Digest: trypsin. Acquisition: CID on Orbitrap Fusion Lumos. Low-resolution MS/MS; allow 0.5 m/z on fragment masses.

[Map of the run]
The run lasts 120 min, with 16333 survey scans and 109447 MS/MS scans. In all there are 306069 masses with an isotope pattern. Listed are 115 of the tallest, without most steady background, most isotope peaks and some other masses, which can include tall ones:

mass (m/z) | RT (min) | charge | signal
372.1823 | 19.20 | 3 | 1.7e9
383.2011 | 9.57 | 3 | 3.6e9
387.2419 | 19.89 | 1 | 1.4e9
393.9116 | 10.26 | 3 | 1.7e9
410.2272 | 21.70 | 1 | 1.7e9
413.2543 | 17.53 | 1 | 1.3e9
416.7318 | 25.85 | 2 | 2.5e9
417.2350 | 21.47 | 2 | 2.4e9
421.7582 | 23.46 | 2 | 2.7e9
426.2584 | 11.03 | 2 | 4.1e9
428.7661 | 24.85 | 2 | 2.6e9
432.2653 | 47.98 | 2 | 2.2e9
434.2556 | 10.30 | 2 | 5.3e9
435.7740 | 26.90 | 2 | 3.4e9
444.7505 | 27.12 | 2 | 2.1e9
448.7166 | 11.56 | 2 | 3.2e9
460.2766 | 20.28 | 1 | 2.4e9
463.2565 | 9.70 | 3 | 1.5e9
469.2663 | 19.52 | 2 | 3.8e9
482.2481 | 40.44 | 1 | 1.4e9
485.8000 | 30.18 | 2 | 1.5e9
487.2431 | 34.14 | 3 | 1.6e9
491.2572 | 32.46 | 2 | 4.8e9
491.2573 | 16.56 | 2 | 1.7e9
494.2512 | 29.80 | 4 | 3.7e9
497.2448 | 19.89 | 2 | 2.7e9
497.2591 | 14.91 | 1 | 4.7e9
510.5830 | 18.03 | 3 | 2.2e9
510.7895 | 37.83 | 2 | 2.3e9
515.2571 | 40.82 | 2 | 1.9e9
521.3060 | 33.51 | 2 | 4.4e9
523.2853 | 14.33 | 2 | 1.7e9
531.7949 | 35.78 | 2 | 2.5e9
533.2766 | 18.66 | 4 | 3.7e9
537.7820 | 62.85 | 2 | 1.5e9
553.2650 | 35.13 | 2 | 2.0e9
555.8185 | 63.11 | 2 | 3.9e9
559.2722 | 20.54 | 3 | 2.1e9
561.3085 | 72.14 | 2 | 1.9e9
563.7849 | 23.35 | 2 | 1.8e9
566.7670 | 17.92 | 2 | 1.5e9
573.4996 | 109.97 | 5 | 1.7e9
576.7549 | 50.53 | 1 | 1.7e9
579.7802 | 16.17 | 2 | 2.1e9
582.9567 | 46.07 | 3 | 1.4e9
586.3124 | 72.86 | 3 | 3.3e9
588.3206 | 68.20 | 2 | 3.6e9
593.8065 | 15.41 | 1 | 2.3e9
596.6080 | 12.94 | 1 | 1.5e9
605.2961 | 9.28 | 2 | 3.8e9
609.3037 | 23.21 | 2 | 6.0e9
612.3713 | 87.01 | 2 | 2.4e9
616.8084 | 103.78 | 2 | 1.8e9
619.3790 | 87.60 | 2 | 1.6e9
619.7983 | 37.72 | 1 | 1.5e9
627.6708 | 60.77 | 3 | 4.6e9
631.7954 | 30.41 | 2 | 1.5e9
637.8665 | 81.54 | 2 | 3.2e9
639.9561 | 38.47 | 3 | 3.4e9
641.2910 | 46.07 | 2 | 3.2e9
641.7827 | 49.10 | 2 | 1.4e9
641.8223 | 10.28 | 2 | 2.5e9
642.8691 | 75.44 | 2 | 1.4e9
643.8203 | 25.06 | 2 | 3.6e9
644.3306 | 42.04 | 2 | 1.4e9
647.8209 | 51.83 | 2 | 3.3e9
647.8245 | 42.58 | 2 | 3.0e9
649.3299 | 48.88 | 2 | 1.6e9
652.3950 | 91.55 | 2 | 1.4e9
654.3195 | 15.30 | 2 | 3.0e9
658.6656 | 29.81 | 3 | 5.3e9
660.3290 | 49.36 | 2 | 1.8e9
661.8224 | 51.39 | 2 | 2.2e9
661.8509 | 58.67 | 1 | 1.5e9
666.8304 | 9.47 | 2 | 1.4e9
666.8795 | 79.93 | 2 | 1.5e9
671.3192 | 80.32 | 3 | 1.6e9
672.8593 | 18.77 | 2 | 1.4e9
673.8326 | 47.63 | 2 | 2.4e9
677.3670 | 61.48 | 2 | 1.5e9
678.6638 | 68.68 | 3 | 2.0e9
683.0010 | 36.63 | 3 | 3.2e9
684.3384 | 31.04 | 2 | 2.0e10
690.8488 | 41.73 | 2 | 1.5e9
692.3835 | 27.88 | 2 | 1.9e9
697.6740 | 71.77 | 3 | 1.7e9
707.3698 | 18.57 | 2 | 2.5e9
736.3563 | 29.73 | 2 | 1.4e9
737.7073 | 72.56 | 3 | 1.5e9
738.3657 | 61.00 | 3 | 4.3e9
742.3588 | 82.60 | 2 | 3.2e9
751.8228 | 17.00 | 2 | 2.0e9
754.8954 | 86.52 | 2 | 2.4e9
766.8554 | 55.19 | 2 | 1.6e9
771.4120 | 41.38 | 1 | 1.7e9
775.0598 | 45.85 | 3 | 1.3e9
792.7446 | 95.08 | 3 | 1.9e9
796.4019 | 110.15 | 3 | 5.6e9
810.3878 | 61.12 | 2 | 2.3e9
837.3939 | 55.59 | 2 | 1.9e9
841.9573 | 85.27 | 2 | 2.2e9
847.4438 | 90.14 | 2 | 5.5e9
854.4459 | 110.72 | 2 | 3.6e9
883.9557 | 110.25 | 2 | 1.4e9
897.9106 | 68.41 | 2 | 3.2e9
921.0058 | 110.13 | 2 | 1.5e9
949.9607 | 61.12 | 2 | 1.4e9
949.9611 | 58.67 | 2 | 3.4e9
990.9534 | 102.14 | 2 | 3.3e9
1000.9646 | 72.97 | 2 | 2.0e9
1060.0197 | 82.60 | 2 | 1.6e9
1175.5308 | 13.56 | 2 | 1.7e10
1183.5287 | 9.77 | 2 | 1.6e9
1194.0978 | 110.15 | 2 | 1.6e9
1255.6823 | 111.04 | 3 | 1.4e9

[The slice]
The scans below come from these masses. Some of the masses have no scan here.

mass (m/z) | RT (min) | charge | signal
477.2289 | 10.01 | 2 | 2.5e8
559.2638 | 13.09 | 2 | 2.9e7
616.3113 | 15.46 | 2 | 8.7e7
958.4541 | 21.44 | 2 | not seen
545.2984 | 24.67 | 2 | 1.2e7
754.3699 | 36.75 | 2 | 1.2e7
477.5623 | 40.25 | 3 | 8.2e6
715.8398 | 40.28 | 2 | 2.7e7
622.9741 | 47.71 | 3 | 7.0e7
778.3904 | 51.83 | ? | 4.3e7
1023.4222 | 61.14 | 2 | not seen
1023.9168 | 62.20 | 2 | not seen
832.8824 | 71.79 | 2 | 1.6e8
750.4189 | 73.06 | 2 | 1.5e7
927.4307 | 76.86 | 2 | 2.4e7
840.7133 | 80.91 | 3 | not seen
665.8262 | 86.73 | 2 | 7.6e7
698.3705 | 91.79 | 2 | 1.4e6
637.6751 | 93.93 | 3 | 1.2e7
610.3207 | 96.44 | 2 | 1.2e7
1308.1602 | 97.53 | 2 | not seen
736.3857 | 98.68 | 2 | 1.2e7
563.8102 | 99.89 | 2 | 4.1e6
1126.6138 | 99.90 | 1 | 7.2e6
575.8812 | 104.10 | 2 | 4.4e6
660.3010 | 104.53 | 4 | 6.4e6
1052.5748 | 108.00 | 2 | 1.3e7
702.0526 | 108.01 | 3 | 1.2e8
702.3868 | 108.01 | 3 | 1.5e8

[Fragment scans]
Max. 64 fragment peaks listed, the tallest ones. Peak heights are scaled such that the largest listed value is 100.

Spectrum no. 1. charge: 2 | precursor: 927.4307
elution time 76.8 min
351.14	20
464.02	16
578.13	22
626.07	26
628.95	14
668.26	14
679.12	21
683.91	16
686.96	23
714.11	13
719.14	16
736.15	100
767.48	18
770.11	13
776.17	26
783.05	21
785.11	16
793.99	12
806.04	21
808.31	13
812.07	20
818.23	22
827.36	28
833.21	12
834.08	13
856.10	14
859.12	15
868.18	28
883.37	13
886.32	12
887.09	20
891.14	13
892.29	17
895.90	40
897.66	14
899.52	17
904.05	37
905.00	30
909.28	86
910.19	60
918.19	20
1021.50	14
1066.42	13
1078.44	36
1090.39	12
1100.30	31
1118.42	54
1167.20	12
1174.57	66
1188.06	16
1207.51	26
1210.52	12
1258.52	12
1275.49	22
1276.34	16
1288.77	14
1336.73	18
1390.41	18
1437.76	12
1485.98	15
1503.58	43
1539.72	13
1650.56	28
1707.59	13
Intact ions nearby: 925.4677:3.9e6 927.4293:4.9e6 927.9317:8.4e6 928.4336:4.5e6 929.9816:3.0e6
Matched peaks: 351.14 (y3), 464.02 (y4), 578.13 (y5), 679.12 (y6), 736.15 (y7), 1021.50 (y9), 1078.44 (y10), 1207.51 (y11), 1336.73 (y12), 1437.76 (y13), 827.36 (y15^2), 776.17 (b7), 833.21 (b8), 1118.42 (b10), 1390.41 (b13), 1503.58 (b14), 1650.56 (b15), 1707.59 (b16), 628.95 (b6-H2O), 1100.30 (b10-H2O), 1258.52 (b12-H2O), 719.14 (y13^2 or y7-NH3), 918.19 (precursor-H2O^2)
ID: AESETEEGVWGTNIFGK
Chance of being right: 0.99
Close rivals: nothing close

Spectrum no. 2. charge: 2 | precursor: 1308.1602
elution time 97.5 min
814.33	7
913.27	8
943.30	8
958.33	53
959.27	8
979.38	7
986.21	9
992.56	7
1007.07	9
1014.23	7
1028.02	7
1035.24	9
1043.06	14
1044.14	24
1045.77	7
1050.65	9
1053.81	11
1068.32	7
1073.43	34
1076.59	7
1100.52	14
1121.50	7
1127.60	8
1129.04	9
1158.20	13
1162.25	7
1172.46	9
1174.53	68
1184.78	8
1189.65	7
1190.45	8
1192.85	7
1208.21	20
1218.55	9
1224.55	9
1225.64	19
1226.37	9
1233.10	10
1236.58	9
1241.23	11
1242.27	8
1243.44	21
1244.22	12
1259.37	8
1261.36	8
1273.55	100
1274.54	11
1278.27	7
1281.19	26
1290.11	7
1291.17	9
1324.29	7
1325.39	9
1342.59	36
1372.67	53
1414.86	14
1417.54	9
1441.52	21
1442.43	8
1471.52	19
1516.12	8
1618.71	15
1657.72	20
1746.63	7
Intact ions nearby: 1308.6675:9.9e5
Matched peaks: 958.33 (y9), 1073.43 (y10), 1174.53 (y11), 1273.55 (y12), 1372.67 (y13), 1618.71 (y15), 1044.14 (y19^2), 1208.21 (y22^2), 1243.44 (b11), 1342.59 (b12), 1441.52 (b13), 1657.72 (b15), 979.38 (b9-H2O), 1226.37 (b11-NH3), 959.27 (y9 isotope), 1274.54 (y12 isotope), 1442.43 (b13 isotope)
ID: TVVNDPDQQFVVVTDPTTNDGILK
Chance of being right: 0.90
Close rivals: nothing close

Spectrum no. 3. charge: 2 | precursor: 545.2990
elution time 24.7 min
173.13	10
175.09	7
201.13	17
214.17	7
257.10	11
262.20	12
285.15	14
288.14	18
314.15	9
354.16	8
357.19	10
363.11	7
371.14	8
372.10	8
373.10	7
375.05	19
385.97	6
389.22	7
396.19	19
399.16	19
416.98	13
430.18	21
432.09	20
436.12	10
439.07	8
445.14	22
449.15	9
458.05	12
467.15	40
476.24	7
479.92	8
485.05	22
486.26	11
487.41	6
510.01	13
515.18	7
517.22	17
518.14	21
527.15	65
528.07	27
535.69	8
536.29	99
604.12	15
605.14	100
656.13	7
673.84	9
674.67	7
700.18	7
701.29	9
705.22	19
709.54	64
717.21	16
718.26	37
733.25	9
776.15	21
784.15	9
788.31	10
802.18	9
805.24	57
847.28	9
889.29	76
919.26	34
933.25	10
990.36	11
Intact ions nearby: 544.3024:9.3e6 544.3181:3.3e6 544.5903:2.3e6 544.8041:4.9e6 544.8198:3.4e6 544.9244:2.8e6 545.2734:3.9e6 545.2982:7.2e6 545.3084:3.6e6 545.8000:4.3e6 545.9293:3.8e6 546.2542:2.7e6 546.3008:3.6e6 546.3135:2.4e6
Matched peaks: 175.09 (y1), 288.14 (y2), 416.98 (y3), 518.14 (y4), 605.14 (y5), 718.26 (y6), 805.24 (y7), 933.25 (y9), 990.36 (y10), 214.17 (b3), 285.15 (b4), 485.05 (b6), 802.18 (b9), 399.16 (y3-H2O), 700.18 (y6-H2O), 701.29 (y6-NH3), 788.31 (y7-NH3), 354.16 (b5-H2O), 784.15 (b9-H2O), 257.10 (a4), 467.15 (y9^2 or b6-H2O), 536.29 (precursor-H2O^2)
ID: VGGASISTELR
Chance of being right: 0.99
Close rivals: nothing close

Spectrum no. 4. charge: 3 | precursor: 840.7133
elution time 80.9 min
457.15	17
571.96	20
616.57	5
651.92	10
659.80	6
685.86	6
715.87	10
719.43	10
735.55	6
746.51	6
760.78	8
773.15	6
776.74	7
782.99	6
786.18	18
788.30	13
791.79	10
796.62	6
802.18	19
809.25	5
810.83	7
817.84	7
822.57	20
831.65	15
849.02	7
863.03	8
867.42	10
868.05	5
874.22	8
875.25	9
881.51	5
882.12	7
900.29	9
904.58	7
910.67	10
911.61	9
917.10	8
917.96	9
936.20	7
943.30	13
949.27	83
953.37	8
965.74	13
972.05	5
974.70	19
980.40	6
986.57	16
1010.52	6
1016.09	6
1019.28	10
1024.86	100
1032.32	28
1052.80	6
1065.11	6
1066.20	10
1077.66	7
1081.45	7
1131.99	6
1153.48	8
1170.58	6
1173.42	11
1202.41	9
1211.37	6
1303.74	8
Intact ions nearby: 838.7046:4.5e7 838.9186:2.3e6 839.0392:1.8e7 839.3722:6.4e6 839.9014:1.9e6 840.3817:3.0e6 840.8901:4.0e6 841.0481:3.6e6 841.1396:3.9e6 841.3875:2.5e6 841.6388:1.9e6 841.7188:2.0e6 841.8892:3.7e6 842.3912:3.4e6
Matched peaks: 457.15 (y4), 571.96 (y5), 786.18 (y7), 917.10 (y8), 659.80 (y12^2), 776.74 (y14^2), 1066.20 (y18^2), 1131.99 (y19^2), 1202.41 (b10), 802.18 (b14^2), 974.70 (b17^2), 1032.32 (b18^2), 1173.42 (b21^2), 900.29 (y8-NH3), 965.74 (b17-H2O^2)
ID: SGIMC(nem)TIHAYTGDQMTLDGPQR
Chance of being right: 0.99
Close rivals: nothing close

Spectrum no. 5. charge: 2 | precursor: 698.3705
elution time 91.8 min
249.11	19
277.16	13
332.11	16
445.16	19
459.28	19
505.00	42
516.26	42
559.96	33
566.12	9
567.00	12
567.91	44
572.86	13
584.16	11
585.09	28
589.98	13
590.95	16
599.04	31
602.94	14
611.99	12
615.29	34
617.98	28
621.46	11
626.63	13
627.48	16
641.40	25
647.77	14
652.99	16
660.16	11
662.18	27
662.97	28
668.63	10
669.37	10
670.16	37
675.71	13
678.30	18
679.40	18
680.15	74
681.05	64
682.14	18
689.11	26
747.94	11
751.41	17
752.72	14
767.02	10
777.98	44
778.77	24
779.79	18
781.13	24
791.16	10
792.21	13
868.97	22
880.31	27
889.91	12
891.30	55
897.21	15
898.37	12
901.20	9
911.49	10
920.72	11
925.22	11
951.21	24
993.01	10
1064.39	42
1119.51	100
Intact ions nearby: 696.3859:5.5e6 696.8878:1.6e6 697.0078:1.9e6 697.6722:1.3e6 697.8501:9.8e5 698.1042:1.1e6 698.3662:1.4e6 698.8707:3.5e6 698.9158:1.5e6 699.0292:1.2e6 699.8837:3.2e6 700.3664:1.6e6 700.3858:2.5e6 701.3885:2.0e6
Matched peaks: 332.11 (y3), 445.16 (y4), 516.26 (y5), 615.29 (y6), 777.98 (y7), 891.30 (y8), 1119.51 (y9), 559.96 (y9^2), 277.16 (b2), 505.00 (b3), 617.98 (b4), 781.13 (b5), 880.31 (b6), 951.21 (b7), 1064.39 (b8), 249.11 (a2), 689.11 (precursor-H2O^2)
ID: LYC(nem)IYVAIGQK
Chance of being right: 0.99
Close rivals: nothing close

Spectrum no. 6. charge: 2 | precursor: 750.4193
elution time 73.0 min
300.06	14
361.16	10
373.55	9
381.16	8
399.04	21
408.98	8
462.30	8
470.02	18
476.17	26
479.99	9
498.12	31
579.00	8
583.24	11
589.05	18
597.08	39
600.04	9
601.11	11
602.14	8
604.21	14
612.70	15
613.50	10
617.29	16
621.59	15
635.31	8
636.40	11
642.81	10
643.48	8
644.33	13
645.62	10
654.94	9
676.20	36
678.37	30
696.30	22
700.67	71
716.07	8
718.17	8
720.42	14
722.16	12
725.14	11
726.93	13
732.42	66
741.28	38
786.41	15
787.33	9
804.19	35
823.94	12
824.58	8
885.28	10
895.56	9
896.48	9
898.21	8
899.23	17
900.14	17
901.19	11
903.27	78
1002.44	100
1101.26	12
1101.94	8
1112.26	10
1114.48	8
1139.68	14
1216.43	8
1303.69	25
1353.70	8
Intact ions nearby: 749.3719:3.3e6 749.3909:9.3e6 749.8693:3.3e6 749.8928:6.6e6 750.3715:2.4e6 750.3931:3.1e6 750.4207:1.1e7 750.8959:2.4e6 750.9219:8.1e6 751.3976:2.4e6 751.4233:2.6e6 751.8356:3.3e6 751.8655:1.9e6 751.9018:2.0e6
Matched peaks: 361.16 (y3), 476.17 (y4), 589.05 (y5), 676.20 (y6), 804.19 (y7), 903.27 (y8), 1002.44 (y9), 1216.43 (y11), 1303.69 (y12), 700.67 (y13^2), 399.04 (b4), 498.12 (b5), 597.08 (b6), 696.30 (b7), 824.58 (b8), 1353.70 (b13), 885.28 (y8-H2O), 643.48 (y12-H2O^2), 381.16 (b4-H2O), 479.99 (b5-H2O), 579.00 (b6-H2O), 678.37 (b7-H2O), 470.02 (a5), 741.28 (precursor-H2O^2)
ID: VPSDVVVQSIDLTK
Chance of being right: 0.99
Close rivals: nothing close

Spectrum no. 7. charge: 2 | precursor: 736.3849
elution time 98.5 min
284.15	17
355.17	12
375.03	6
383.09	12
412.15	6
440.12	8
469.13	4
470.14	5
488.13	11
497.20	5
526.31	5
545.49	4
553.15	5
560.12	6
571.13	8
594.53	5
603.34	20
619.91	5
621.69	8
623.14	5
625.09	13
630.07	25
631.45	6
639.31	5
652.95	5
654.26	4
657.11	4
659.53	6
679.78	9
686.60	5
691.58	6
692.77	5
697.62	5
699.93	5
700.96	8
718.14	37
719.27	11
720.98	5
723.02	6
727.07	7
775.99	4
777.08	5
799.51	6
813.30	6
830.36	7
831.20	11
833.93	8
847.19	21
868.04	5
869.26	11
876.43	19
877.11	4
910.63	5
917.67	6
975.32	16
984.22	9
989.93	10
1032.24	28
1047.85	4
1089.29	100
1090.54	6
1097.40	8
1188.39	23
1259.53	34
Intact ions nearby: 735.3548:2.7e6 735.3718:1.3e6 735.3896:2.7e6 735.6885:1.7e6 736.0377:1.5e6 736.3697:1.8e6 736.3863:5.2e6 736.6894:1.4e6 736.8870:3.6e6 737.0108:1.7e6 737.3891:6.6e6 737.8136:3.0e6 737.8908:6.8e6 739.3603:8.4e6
Matched peaks: -
ID: no peptide assigned

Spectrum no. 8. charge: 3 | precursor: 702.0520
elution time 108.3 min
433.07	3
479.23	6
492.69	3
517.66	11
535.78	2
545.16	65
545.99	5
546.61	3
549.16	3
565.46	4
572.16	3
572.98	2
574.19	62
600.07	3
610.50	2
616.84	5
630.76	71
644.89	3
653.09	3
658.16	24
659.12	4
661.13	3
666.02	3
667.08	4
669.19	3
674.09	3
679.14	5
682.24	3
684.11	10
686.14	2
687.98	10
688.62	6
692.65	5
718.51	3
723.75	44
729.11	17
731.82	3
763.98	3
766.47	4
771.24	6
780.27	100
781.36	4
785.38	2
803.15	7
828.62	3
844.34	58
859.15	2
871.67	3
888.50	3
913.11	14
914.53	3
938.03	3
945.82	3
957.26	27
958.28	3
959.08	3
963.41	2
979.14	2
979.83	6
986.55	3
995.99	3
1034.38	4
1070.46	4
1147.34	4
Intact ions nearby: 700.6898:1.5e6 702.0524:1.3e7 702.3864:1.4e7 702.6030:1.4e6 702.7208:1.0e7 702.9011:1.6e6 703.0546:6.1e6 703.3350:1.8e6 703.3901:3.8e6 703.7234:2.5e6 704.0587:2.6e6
Matched peaks: 545.16 (y5), 658.16 (y6), 729.11 (y7), 844.34 (y8), 957.26 (y9), 479.23 (y9^2), 1070.46 (y10), 535.78 (y10^2), 995.99 (y18^2), 433.07 (b3), 963.41 (b8), 1034.38 (b9), 517.66 (b9^2), 1147.34 (b10), 574.19 (b10^2), 630.76 (b11^2), 687.98 (b12^2), 723.75 (b13^2), 780.27 (b14^2), 545.99 (y5 isotope), 958.28 (y9 isotope)
ID: LYRPFSAQALIDAIPDSVK
Chance of being right: 0.99
Close rivals: nothing close

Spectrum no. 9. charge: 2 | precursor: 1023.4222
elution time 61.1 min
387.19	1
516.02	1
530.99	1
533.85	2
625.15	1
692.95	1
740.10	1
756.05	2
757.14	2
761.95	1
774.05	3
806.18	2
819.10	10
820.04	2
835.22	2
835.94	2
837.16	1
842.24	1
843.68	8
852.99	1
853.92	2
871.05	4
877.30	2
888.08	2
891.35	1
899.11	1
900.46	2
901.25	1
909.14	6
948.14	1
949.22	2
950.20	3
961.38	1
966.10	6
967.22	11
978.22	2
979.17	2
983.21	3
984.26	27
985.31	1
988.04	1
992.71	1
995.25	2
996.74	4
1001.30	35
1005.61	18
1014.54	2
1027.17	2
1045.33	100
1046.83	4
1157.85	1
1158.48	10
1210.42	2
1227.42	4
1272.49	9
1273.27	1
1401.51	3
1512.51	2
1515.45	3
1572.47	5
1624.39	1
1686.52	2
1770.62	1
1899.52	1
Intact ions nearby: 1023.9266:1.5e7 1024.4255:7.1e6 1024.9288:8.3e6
Matched peaks: 819.10 (y6), 1045.33 (y8), 1158.48 (y9), 1272.49 (y10), 1401.51 (y11), 1515.45 (y12), 1572.47 (y13), 843.68 (y14^2), 909.14 (y15^2), 966.10 (y16^2), 774.05 (b7), 888.08 (b8), 1001.30 (b9), 1227.42 (b11), 1027.17 (y8-H2O), 756.05 (b7-H2O), 871.05 (b8-NH3), 983.21 (b9-H2O), 984.26 (b9-NH3), 820.04 (y6 isotope), 985.31 (b9-NH3 isotope)
ID: DLMNGNENLPEGC(nem)EEEK
Chance of being right: 0.99
Close rivals: nothing close

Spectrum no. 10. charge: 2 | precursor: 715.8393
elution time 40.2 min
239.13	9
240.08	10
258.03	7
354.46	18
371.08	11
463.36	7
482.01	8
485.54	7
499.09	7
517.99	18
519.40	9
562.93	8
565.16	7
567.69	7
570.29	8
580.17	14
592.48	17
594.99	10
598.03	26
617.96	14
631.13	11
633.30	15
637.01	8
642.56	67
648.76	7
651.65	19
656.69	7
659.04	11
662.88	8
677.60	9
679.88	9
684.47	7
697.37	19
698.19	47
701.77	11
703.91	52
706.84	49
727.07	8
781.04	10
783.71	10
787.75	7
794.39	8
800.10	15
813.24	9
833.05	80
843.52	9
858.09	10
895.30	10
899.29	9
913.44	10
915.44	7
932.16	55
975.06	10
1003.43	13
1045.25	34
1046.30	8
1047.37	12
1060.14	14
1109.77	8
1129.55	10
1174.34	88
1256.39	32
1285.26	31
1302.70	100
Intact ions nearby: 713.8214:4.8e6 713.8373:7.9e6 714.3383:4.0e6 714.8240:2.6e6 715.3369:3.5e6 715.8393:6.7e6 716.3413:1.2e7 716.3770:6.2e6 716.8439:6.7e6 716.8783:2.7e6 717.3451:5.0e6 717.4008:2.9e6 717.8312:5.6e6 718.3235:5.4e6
Matched peaks: 517.99 (y3), 703.91 (y4), 833.05 (y5), 932.16 (y6), 1045.25 (y7), 1174.34 (y8), 651.65 (y9^2), 499.09 (b4), 598.03 (b5), 727.07 (b6), 1256.39 (b9), 642.56 (y9-H2O^2), 240.08 (b2-NH3), 482.01 (b4-NH3), 580.17 (b5-H2O), 895.30 (b7-H2O), 706.84 (precursor-H2O^2), 1046.30 (y7 isotope)
ID: KQELVEWC(nem)DR
Chance of being right: 0.99
Close rivals: nothing close

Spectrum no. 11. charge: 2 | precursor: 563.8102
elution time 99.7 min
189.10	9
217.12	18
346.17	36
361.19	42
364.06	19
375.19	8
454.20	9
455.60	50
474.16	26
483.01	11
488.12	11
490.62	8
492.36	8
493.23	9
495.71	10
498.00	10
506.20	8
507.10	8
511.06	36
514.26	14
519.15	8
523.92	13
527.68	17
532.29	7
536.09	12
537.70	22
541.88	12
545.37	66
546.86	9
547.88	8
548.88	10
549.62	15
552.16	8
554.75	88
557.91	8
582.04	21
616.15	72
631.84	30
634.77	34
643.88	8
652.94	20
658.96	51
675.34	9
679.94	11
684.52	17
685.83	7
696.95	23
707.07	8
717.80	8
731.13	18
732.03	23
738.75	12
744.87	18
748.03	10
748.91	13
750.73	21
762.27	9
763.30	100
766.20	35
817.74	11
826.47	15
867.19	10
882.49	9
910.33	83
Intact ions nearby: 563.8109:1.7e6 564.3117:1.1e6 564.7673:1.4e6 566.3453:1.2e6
Matched peaks: 361.19 (y3), 474.16 (y4), 545.37 (y5), 616.15 (y6), 763.30 (y7), 910.33 (y8), 455.60 (y8^2), 506.20 (y9^2), 217.12 (b2), 364.06 (b3), 511.06 (b4), 582.04 (b5), 652.94 (b6), 766.20 (b7), 867.19 (b8), 483.01 (a4), 554.75 (precursor-H2O^2)
ID: DTFFAALTLK
Chance of being right: 0.99
Close rivals: nothing close

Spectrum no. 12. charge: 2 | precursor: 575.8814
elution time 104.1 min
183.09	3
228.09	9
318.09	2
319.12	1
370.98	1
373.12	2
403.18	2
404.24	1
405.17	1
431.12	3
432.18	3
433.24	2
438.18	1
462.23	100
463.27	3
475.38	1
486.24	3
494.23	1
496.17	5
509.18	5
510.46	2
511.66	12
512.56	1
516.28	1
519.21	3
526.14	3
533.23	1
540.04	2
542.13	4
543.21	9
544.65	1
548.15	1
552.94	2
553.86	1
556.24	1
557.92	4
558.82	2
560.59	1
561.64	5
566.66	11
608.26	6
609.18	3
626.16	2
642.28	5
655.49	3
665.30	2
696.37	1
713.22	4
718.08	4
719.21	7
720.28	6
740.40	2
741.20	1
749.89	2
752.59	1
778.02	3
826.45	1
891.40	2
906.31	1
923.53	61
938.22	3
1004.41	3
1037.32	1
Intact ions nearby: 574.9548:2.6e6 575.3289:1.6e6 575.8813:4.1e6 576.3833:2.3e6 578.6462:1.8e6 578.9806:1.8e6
Matched peaks: 373.12 (y3), 486.24 (y4), 543.21 (y5), 642.28 (y6), 713.22 (y7), 923.53 (y9), 462.23 (y9^2), 511.66 (y10^2), 228.09 (b3), 509.18 (b6), 608.26 (b7), 891.40 (b10), 526.14 (y5-NH3), 566.66 (precursor-H2O^2), 609.18 (b7 isotope)
ID: GAVPLAVGLILK
Chance of being right: 0.99
Close rivals: nothing close

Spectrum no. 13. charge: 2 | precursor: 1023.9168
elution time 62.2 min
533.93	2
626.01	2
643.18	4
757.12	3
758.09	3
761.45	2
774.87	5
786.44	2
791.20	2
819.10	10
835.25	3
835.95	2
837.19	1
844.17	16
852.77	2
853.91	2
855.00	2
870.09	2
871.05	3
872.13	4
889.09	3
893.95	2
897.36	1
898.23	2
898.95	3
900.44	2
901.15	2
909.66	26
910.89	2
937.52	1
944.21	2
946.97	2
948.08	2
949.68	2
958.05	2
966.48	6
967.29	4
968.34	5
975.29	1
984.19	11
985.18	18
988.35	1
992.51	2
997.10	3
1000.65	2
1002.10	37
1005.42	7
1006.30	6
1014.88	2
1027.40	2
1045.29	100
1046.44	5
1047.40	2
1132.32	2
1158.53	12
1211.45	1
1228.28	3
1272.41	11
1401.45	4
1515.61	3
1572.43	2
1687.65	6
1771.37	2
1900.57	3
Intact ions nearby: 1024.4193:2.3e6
Against scan 9, this peptide measures about 0.99 Da heavier. The peaks in common include that scan's y8, y9, y10, y11, y12, y13, y14^2 and y16^2.
Matched peaks: 819.10 (y6), 1045.29 (y8), 1158.53 (y9), 1272.41 (y10), 1401.45 (y11), 1515.61 (y12), 1572.43 (y13), 1687.65 (y14), 844.17 (y14^2), 909.66 (y15^2), 966.48 (y16^2), 889.09 (b8), 1002.10 (b9), 1228.28 (b11), 1900.57 (b16), 835.25 (y14-H2O^2), 757.12 (b7-H2O), 758.09 (b7-NH3), 871.05 (b8-H2O), 872.13 (b8-NH3), 984.19 (b9-H2O), 985.18 (b9-NH3), 1046.44 (y8 isotope)
ID: DLMN(deam)GNENLPEGC(nem)EEEK
Chance of being right: 0.95
Close rivals: nothing close

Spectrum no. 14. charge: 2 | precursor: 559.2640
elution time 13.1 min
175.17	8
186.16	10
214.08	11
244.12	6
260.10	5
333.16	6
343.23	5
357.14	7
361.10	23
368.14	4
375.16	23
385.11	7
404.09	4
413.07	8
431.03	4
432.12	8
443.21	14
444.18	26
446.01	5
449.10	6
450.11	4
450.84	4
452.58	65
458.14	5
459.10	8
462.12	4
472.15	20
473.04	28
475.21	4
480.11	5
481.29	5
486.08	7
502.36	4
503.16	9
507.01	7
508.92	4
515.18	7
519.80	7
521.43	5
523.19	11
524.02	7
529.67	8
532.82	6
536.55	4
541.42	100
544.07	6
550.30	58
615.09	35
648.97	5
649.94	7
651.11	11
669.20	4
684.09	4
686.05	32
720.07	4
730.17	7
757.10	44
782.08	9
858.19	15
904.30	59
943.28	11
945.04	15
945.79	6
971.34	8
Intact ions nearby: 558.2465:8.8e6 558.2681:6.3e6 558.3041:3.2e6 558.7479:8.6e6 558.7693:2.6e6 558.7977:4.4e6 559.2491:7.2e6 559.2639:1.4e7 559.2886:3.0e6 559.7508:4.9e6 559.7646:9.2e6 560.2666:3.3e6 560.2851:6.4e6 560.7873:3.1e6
Matched peaks: 175.17 (y1), 443.21 (y3), 615.09 (y5), 686.05 (y6), 757.10 (y7), 904.30 (y8), 452.58 (y8^2), 214.08 (b2), 361.10 (b3), 432.12 (b4), 503.16 (b5), 943.28 (b9), 472.15 (b9^2), 669.20 (y6-NH3), 486.08 (b5-NH3), 186.16 (a2), 333.16 (a3), 404.09 (a4), 475.21 (a5), 550.30 (precursor-H2O^2)
ID: NVFAAGDMHR
Chance of being right: 0.99
Close rivals: nothing close

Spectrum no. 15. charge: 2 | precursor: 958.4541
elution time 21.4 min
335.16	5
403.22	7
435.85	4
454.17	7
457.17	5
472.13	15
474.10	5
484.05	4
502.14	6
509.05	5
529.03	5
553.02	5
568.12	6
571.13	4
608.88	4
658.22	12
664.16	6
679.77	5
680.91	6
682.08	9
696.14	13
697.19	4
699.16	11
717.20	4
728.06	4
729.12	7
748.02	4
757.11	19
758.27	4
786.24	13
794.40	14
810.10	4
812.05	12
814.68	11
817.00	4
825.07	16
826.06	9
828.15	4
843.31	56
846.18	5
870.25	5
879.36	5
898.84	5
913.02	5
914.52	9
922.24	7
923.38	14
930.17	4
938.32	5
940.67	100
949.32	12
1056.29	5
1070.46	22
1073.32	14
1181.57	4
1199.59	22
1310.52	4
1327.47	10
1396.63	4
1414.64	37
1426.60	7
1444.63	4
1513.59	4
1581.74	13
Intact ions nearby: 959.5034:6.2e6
Matched peaks: 335.16 (y3), 472.13 (y4), 658.22 (y6), 729.12 (y7), 786.24 (y8), 843.31 (y9), 1070.46 (y11), 1199.59 (y12), 1414.64 (y14), 1513.59 (y15), 757.11 (y15^2), 814.68 (y16^2), 879.36 (y17^2), 403.22 (b4), 502.14 (b5), 717.20 (b7), 846.18 (b8), 1073.32 (b10), 1444.63 (b15), 1581.74 (b16), 454.17 (y4-H2O), 938.32 (y10-H2O), 1181.57 (y12-H2O), 1310.52 (y13-NH3), 1396.63 (y14-H2O), 484.05 (b5-H2O), 699.16 (b7-H2O), 828.15 (b8-H2O), 1056.29 (b10-NH3), 1426.60 (b15-H2O), 474.10 (a5), 1327.47 (y13 or b14-H2O), 949.32 (precursor-H2O^2)
ID: TGEDVSQENLGGASVHSTK
Chance of being right: 0.99
Close rivals: nothing close

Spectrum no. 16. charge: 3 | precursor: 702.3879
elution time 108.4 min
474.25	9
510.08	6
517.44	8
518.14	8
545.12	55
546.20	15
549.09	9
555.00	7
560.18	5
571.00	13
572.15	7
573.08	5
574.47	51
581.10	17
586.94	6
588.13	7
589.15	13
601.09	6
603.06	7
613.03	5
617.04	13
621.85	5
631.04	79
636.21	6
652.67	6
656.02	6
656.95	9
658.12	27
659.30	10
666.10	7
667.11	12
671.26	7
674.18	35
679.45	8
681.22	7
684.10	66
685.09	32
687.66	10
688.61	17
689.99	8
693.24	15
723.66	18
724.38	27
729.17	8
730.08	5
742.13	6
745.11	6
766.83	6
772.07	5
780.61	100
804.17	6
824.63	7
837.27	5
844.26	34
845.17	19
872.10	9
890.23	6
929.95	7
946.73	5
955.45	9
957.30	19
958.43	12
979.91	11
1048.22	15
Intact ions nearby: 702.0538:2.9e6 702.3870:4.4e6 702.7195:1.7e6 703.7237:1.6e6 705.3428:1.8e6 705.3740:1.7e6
Matched peaks: 545.12 (y5), 658.12 (y6), 729.17 (y7), 844.26 (y8), 957.30 (y9), 574.47 (b10^2), 631.04 (b11^2), 688.61 (b12^2), 723.66 (b13^2), 780.61 (b14^2), 929.95 (b17^2), 979.91 (b18^2), 679.45 (b12-H2O^2), 546.20 (y5 isotope), 659.30 (y6 isotope), 845.17 (y8 isotope), 958.43 (y9 isotope)
ID: LYRPFSAQALIDAIPDSVK picked at isotope +1
Chance of being right: 0.99
Close rivals: nothing close

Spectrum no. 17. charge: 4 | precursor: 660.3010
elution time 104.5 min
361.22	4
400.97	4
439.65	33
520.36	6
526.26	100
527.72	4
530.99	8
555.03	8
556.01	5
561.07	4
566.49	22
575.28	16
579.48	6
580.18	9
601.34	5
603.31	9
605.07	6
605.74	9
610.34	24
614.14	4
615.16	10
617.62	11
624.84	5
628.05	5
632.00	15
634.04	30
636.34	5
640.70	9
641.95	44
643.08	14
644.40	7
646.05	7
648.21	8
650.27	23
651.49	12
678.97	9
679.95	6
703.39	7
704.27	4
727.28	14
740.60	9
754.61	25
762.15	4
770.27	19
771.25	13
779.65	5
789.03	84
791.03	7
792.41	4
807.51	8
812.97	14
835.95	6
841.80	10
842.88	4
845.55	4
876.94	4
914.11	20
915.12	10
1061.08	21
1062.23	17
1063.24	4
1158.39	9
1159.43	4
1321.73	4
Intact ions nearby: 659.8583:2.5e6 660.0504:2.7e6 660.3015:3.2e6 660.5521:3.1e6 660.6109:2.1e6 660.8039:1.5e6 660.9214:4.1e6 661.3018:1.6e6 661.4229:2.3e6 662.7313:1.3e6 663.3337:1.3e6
Matched peaks: 361.22 (y2), 610.34 (y11^2), 439.65 (y12^3), 740.60 (y13^2), 789.03 (y14^2), 526.26 (y14^3), 1158.39 (b8), 636.34 (y5-H2O), 601.34 (y11-H2O^2), 1159.43 (b8 isotope)
ID: YYC(nem)LDMFPYPSGNGLHVGHWR picked at isotope +1
Chance of being right: 0.99
Close rivals: nothing close

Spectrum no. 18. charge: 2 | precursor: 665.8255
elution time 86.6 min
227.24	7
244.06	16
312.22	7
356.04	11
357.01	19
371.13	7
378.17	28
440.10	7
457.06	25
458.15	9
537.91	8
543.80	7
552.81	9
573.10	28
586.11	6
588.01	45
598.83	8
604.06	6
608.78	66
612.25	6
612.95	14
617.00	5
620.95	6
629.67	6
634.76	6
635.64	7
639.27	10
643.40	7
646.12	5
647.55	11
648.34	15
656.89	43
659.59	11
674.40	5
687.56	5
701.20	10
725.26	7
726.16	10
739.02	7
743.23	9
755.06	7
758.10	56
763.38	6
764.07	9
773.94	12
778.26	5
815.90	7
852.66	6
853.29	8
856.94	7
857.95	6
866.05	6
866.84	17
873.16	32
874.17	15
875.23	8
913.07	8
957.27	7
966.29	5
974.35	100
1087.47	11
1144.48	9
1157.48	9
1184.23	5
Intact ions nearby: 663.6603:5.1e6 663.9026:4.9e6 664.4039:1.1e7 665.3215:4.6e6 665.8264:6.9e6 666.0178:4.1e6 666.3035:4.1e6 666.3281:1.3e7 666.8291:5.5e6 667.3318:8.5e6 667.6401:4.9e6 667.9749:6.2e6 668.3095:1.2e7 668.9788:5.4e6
Matched peaks: 356.04 (y3), 457.06 (y4), 588.01 (y5), 701.20 (y6), 758.10 (y7), 873.16 (y8), 974.35 (y9), 1087.47 (y10), 1144.48 (y11), 244.06 (b2), 357.01 (b3), 573.10 (b5), 743.23 (b7), 440.10 (b4-H2O), 612.25 (b6-H2O), 725.26 (b7-H2O), 957.27 (b9-H2O), 1157.48 (b11-H2O), 656.89 (precursor-H2O^2)
ID: WGITDGLMTTVH
Chance of being right: 0.99
Close rivals: nothing close

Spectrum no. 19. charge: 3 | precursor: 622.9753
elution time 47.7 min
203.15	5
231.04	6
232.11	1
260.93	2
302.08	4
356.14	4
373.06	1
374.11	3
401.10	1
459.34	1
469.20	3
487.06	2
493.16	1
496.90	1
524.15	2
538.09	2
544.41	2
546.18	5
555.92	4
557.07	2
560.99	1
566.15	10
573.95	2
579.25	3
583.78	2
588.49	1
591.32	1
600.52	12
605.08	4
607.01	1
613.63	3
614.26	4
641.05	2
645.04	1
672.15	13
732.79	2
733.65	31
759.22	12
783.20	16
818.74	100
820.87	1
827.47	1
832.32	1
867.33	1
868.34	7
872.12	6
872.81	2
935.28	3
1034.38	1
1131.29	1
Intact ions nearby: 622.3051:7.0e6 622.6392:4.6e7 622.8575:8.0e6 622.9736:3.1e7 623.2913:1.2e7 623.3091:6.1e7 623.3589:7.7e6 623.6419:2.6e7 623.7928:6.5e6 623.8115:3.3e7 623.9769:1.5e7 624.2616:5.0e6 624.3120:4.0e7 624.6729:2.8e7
Matched peaks: 583.78 (y10^2), 733.65 (y13^2), 783.20 (y14^2), 818.74 (y15^2), 546.18 (y15^3), 868.34 (y16^2), 579.25 (y16^3), 231.04 (b2), 203.15 (a2), 672.15 (y6-H2O or a7)
ID: MVAVGQNPEHIIEEDGK picked at isotope +1
Chance of being right: 0.98
Close rivals: nothing close

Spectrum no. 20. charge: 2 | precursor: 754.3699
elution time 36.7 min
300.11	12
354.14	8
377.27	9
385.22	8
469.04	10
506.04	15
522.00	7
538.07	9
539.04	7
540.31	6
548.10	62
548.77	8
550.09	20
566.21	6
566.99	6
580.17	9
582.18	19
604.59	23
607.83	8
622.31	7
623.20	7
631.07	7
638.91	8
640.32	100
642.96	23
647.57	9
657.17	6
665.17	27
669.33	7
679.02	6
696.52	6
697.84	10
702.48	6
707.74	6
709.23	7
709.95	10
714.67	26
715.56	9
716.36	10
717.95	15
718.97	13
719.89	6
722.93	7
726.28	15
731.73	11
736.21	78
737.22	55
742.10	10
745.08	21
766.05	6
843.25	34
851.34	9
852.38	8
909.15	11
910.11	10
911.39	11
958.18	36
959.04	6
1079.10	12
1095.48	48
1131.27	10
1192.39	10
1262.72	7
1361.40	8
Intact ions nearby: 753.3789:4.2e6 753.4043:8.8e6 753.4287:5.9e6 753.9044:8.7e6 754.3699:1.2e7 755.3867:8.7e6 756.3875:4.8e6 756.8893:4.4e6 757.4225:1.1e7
Matched peaks: 377.27 (y3), 506.04 (y4), 642.96 (y5), 742.10 (y6), 843.25 (y7), 958.18 (y8), 1095.48 (y9), 548.10 (y9^2), 604.59 (y10^2), 640.32 (y11^2), 697.84 (y12^2), 300.11 (b3), 550.09 (b5), 665.17 (b6), 766.05 (b7), 1131.27 (b10), 566.21 (b10^2), 385.22 (a4), 522.00 (a5), 745.08 (precursor-H2O^2), 959.04 (y8 isotope)
ID: LDAIHDTVHEMAR
Chance of being right: 0.99
Close rivals: nothing close

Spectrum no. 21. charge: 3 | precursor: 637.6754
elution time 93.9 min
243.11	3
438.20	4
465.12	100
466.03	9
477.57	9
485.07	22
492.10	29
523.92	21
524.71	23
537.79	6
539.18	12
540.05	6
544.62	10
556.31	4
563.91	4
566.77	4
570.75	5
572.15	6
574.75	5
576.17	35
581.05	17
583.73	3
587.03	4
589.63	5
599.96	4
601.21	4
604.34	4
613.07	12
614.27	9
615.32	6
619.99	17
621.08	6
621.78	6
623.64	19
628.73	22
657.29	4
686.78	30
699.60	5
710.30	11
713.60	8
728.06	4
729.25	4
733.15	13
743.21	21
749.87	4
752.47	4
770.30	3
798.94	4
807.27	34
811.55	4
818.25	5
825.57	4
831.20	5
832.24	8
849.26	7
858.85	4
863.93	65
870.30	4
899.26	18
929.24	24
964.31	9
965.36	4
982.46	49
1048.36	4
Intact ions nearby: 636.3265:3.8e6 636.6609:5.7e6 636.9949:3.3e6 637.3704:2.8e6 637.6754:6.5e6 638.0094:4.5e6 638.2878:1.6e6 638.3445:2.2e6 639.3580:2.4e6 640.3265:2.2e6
Matched peaks: 492.10 (y4), 619.99 (y5), 733.15 (y6), 832.24 (y7), 929.24 (y8), 465.12 (y8^2), 243.11 (b2), 982.46 (b9), 589.63 (b11^2), 710.30 (b13^2), 964.31 (b9-H2O), 621.08 (y5 isotope), 965.36 (b9-H2O isotope)
ID: EIADHLFGVPVIQPGYR
Chance of being right: 0.65
Close rivals: other (prob. 0.35)

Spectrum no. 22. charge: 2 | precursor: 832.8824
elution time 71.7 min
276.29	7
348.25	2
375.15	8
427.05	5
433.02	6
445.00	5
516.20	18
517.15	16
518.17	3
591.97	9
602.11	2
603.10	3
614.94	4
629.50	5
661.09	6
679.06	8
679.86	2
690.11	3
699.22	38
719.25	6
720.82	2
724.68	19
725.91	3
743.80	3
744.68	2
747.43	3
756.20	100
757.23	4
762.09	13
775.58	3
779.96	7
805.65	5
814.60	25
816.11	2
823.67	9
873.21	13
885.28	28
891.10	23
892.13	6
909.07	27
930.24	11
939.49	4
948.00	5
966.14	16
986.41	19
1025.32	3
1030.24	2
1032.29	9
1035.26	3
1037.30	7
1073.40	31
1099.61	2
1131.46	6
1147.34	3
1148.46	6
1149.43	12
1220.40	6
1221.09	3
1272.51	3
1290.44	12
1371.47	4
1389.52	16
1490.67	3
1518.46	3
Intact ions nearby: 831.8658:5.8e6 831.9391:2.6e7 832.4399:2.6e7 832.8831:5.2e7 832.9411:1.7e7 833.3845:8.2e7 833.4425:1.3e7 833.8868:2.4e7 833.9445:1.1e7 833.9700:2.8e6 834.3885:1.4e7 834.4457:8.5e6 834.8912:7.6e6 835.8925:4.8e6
Matched peaks: 375.15 (y3), 602.11 (y5), 699.22 (y6), 756.20 (y7), 885.28 (y8), 986.41 (y9), 1073.40 (y10), 1220.40 (y11), 724.68 (y12^2), 445.00 (b3), 591.97 (b4), 679.06 (b5), 779.96 (b6), 909.07 (b7), 966.14 (b8), 1290.44 (b11), 1389.52 (b12), 427.05 (b3-H2O), 661.09 (b5-H2O), 762.09 (b6-H2O), 891.10 (b7-H2O), 1272.51 (b11-H2O), 1371.47 (b12-H2O), 1035.26 (a9), 823.67 (precursor-H2O^2), 679.86 (b5 isotope), 757.23 (y7 isotope), 892.13 (b7-H2O isotope)
ID: DTC(nem)FSTEGPNLVTR
Chance of being right: 0.99
Close rivals: nothing close

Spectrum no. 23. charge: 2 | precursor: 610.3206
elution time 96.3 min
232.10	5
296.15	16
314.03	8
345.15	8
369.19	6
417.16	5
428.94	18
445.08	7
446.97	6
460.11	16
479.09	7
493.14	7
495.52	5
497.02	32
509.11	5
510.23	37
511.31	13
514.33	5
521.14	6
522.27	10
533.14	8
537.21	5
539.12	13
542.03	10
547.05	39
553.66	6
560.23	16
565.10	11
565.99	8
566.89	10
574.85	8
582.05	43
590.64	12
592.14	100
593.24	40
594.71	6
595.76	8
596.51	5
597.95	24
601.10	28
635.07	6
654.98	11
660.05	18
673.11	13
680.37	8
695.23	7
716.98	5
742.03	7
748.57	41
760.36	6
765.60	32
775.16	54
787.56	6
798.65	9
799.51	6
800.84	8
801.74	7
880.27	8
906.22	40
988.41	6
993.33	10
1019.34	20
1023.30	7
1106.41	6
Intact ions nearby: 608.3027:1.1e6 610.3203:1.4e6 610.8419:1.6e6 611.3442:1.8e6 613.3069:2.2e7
Matched peaks: 345.15 (y3), 460.11 (y4), 547.05 (y5), 660.05 (y6), 775.16 (y7), 906.22 (y8), 1019.34 (y9), 510.23 (y9^2), 1106.41 (y10), 553.66 (y10^2), 314.03 (b3), 445.08 (b4), 673.11 (b6), 988.41 (b9), 542.03 (b5-H2O), 417.16 (a4), 601.10 (precursor-H2O^2)
ID: LSIMDLSDLGR
Chance of being right: 0.99
Close rivals: nothing close

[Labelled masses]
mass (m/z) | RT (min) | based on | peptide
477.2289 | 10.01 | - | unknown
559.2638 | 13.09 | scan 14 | NVFAAGDMHR
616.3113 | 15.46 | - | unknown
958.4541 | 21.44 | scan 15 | TGEDVSQENLGGASVHSTK
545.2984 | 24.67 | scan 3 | VGGASISTELR
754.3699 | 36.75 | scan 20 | LDAIHDTVHEMAR
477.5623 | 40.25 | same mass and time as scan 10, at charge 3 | KQELVEWC(nem)DR
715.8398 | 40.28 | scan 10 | KQELVEWC(nem)DR
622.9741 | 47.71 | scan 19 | MVAVGQNPEHIIEEDGK picked at isotope +1
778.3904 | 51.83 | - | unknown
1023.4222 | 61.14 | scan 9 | DLMNGNENLPEGC(nem)EEEK
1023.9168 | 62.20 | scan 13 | DLMN(deam)GNENLPEGC(nem)EEEK
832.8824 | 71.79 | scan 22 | DTC(nem)FSTEGPNLVTR
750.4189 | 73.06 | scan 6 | VPSDVVVQSIDLTK
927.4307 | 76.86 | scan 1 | AESETEEGVWGTNIFGK
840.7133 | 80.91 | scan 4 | SGIMC(nem)TIHAYTGDQMTLDGPQR
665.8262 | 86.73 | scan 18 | WGITDGLMTTVH
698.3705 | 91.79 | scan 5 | LYC(nem)IYVAIGQK
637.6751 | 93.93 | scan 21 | EIADHLFGVPVIQPGYR (uncertain)
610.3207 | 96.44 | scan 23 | LSIMDLSDLGR
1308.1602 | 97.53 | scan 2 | TVVNDPDQQFVVVTDPTTNDGILK
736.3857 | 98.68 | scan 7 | unknown
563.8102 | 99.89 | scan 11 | DTFFAALTLK
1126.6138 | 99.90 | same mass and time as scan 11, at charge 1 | DTFFAALTLK
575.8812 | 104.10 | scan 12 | GAVPLAVGLILK
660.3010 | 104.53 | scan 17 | YYC(nem)LDMFPYPSGNGLHVGHWR picked at isotope +1
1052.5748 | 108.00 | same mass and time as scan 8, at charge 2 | LYRPFSAQALIDAIPDSVK
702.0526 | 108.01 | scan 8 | LYRPFSAQALIDAIPDSVK
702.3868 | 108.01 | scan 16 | LYRPFSAQALIDAIPDSVK picked at isotope +1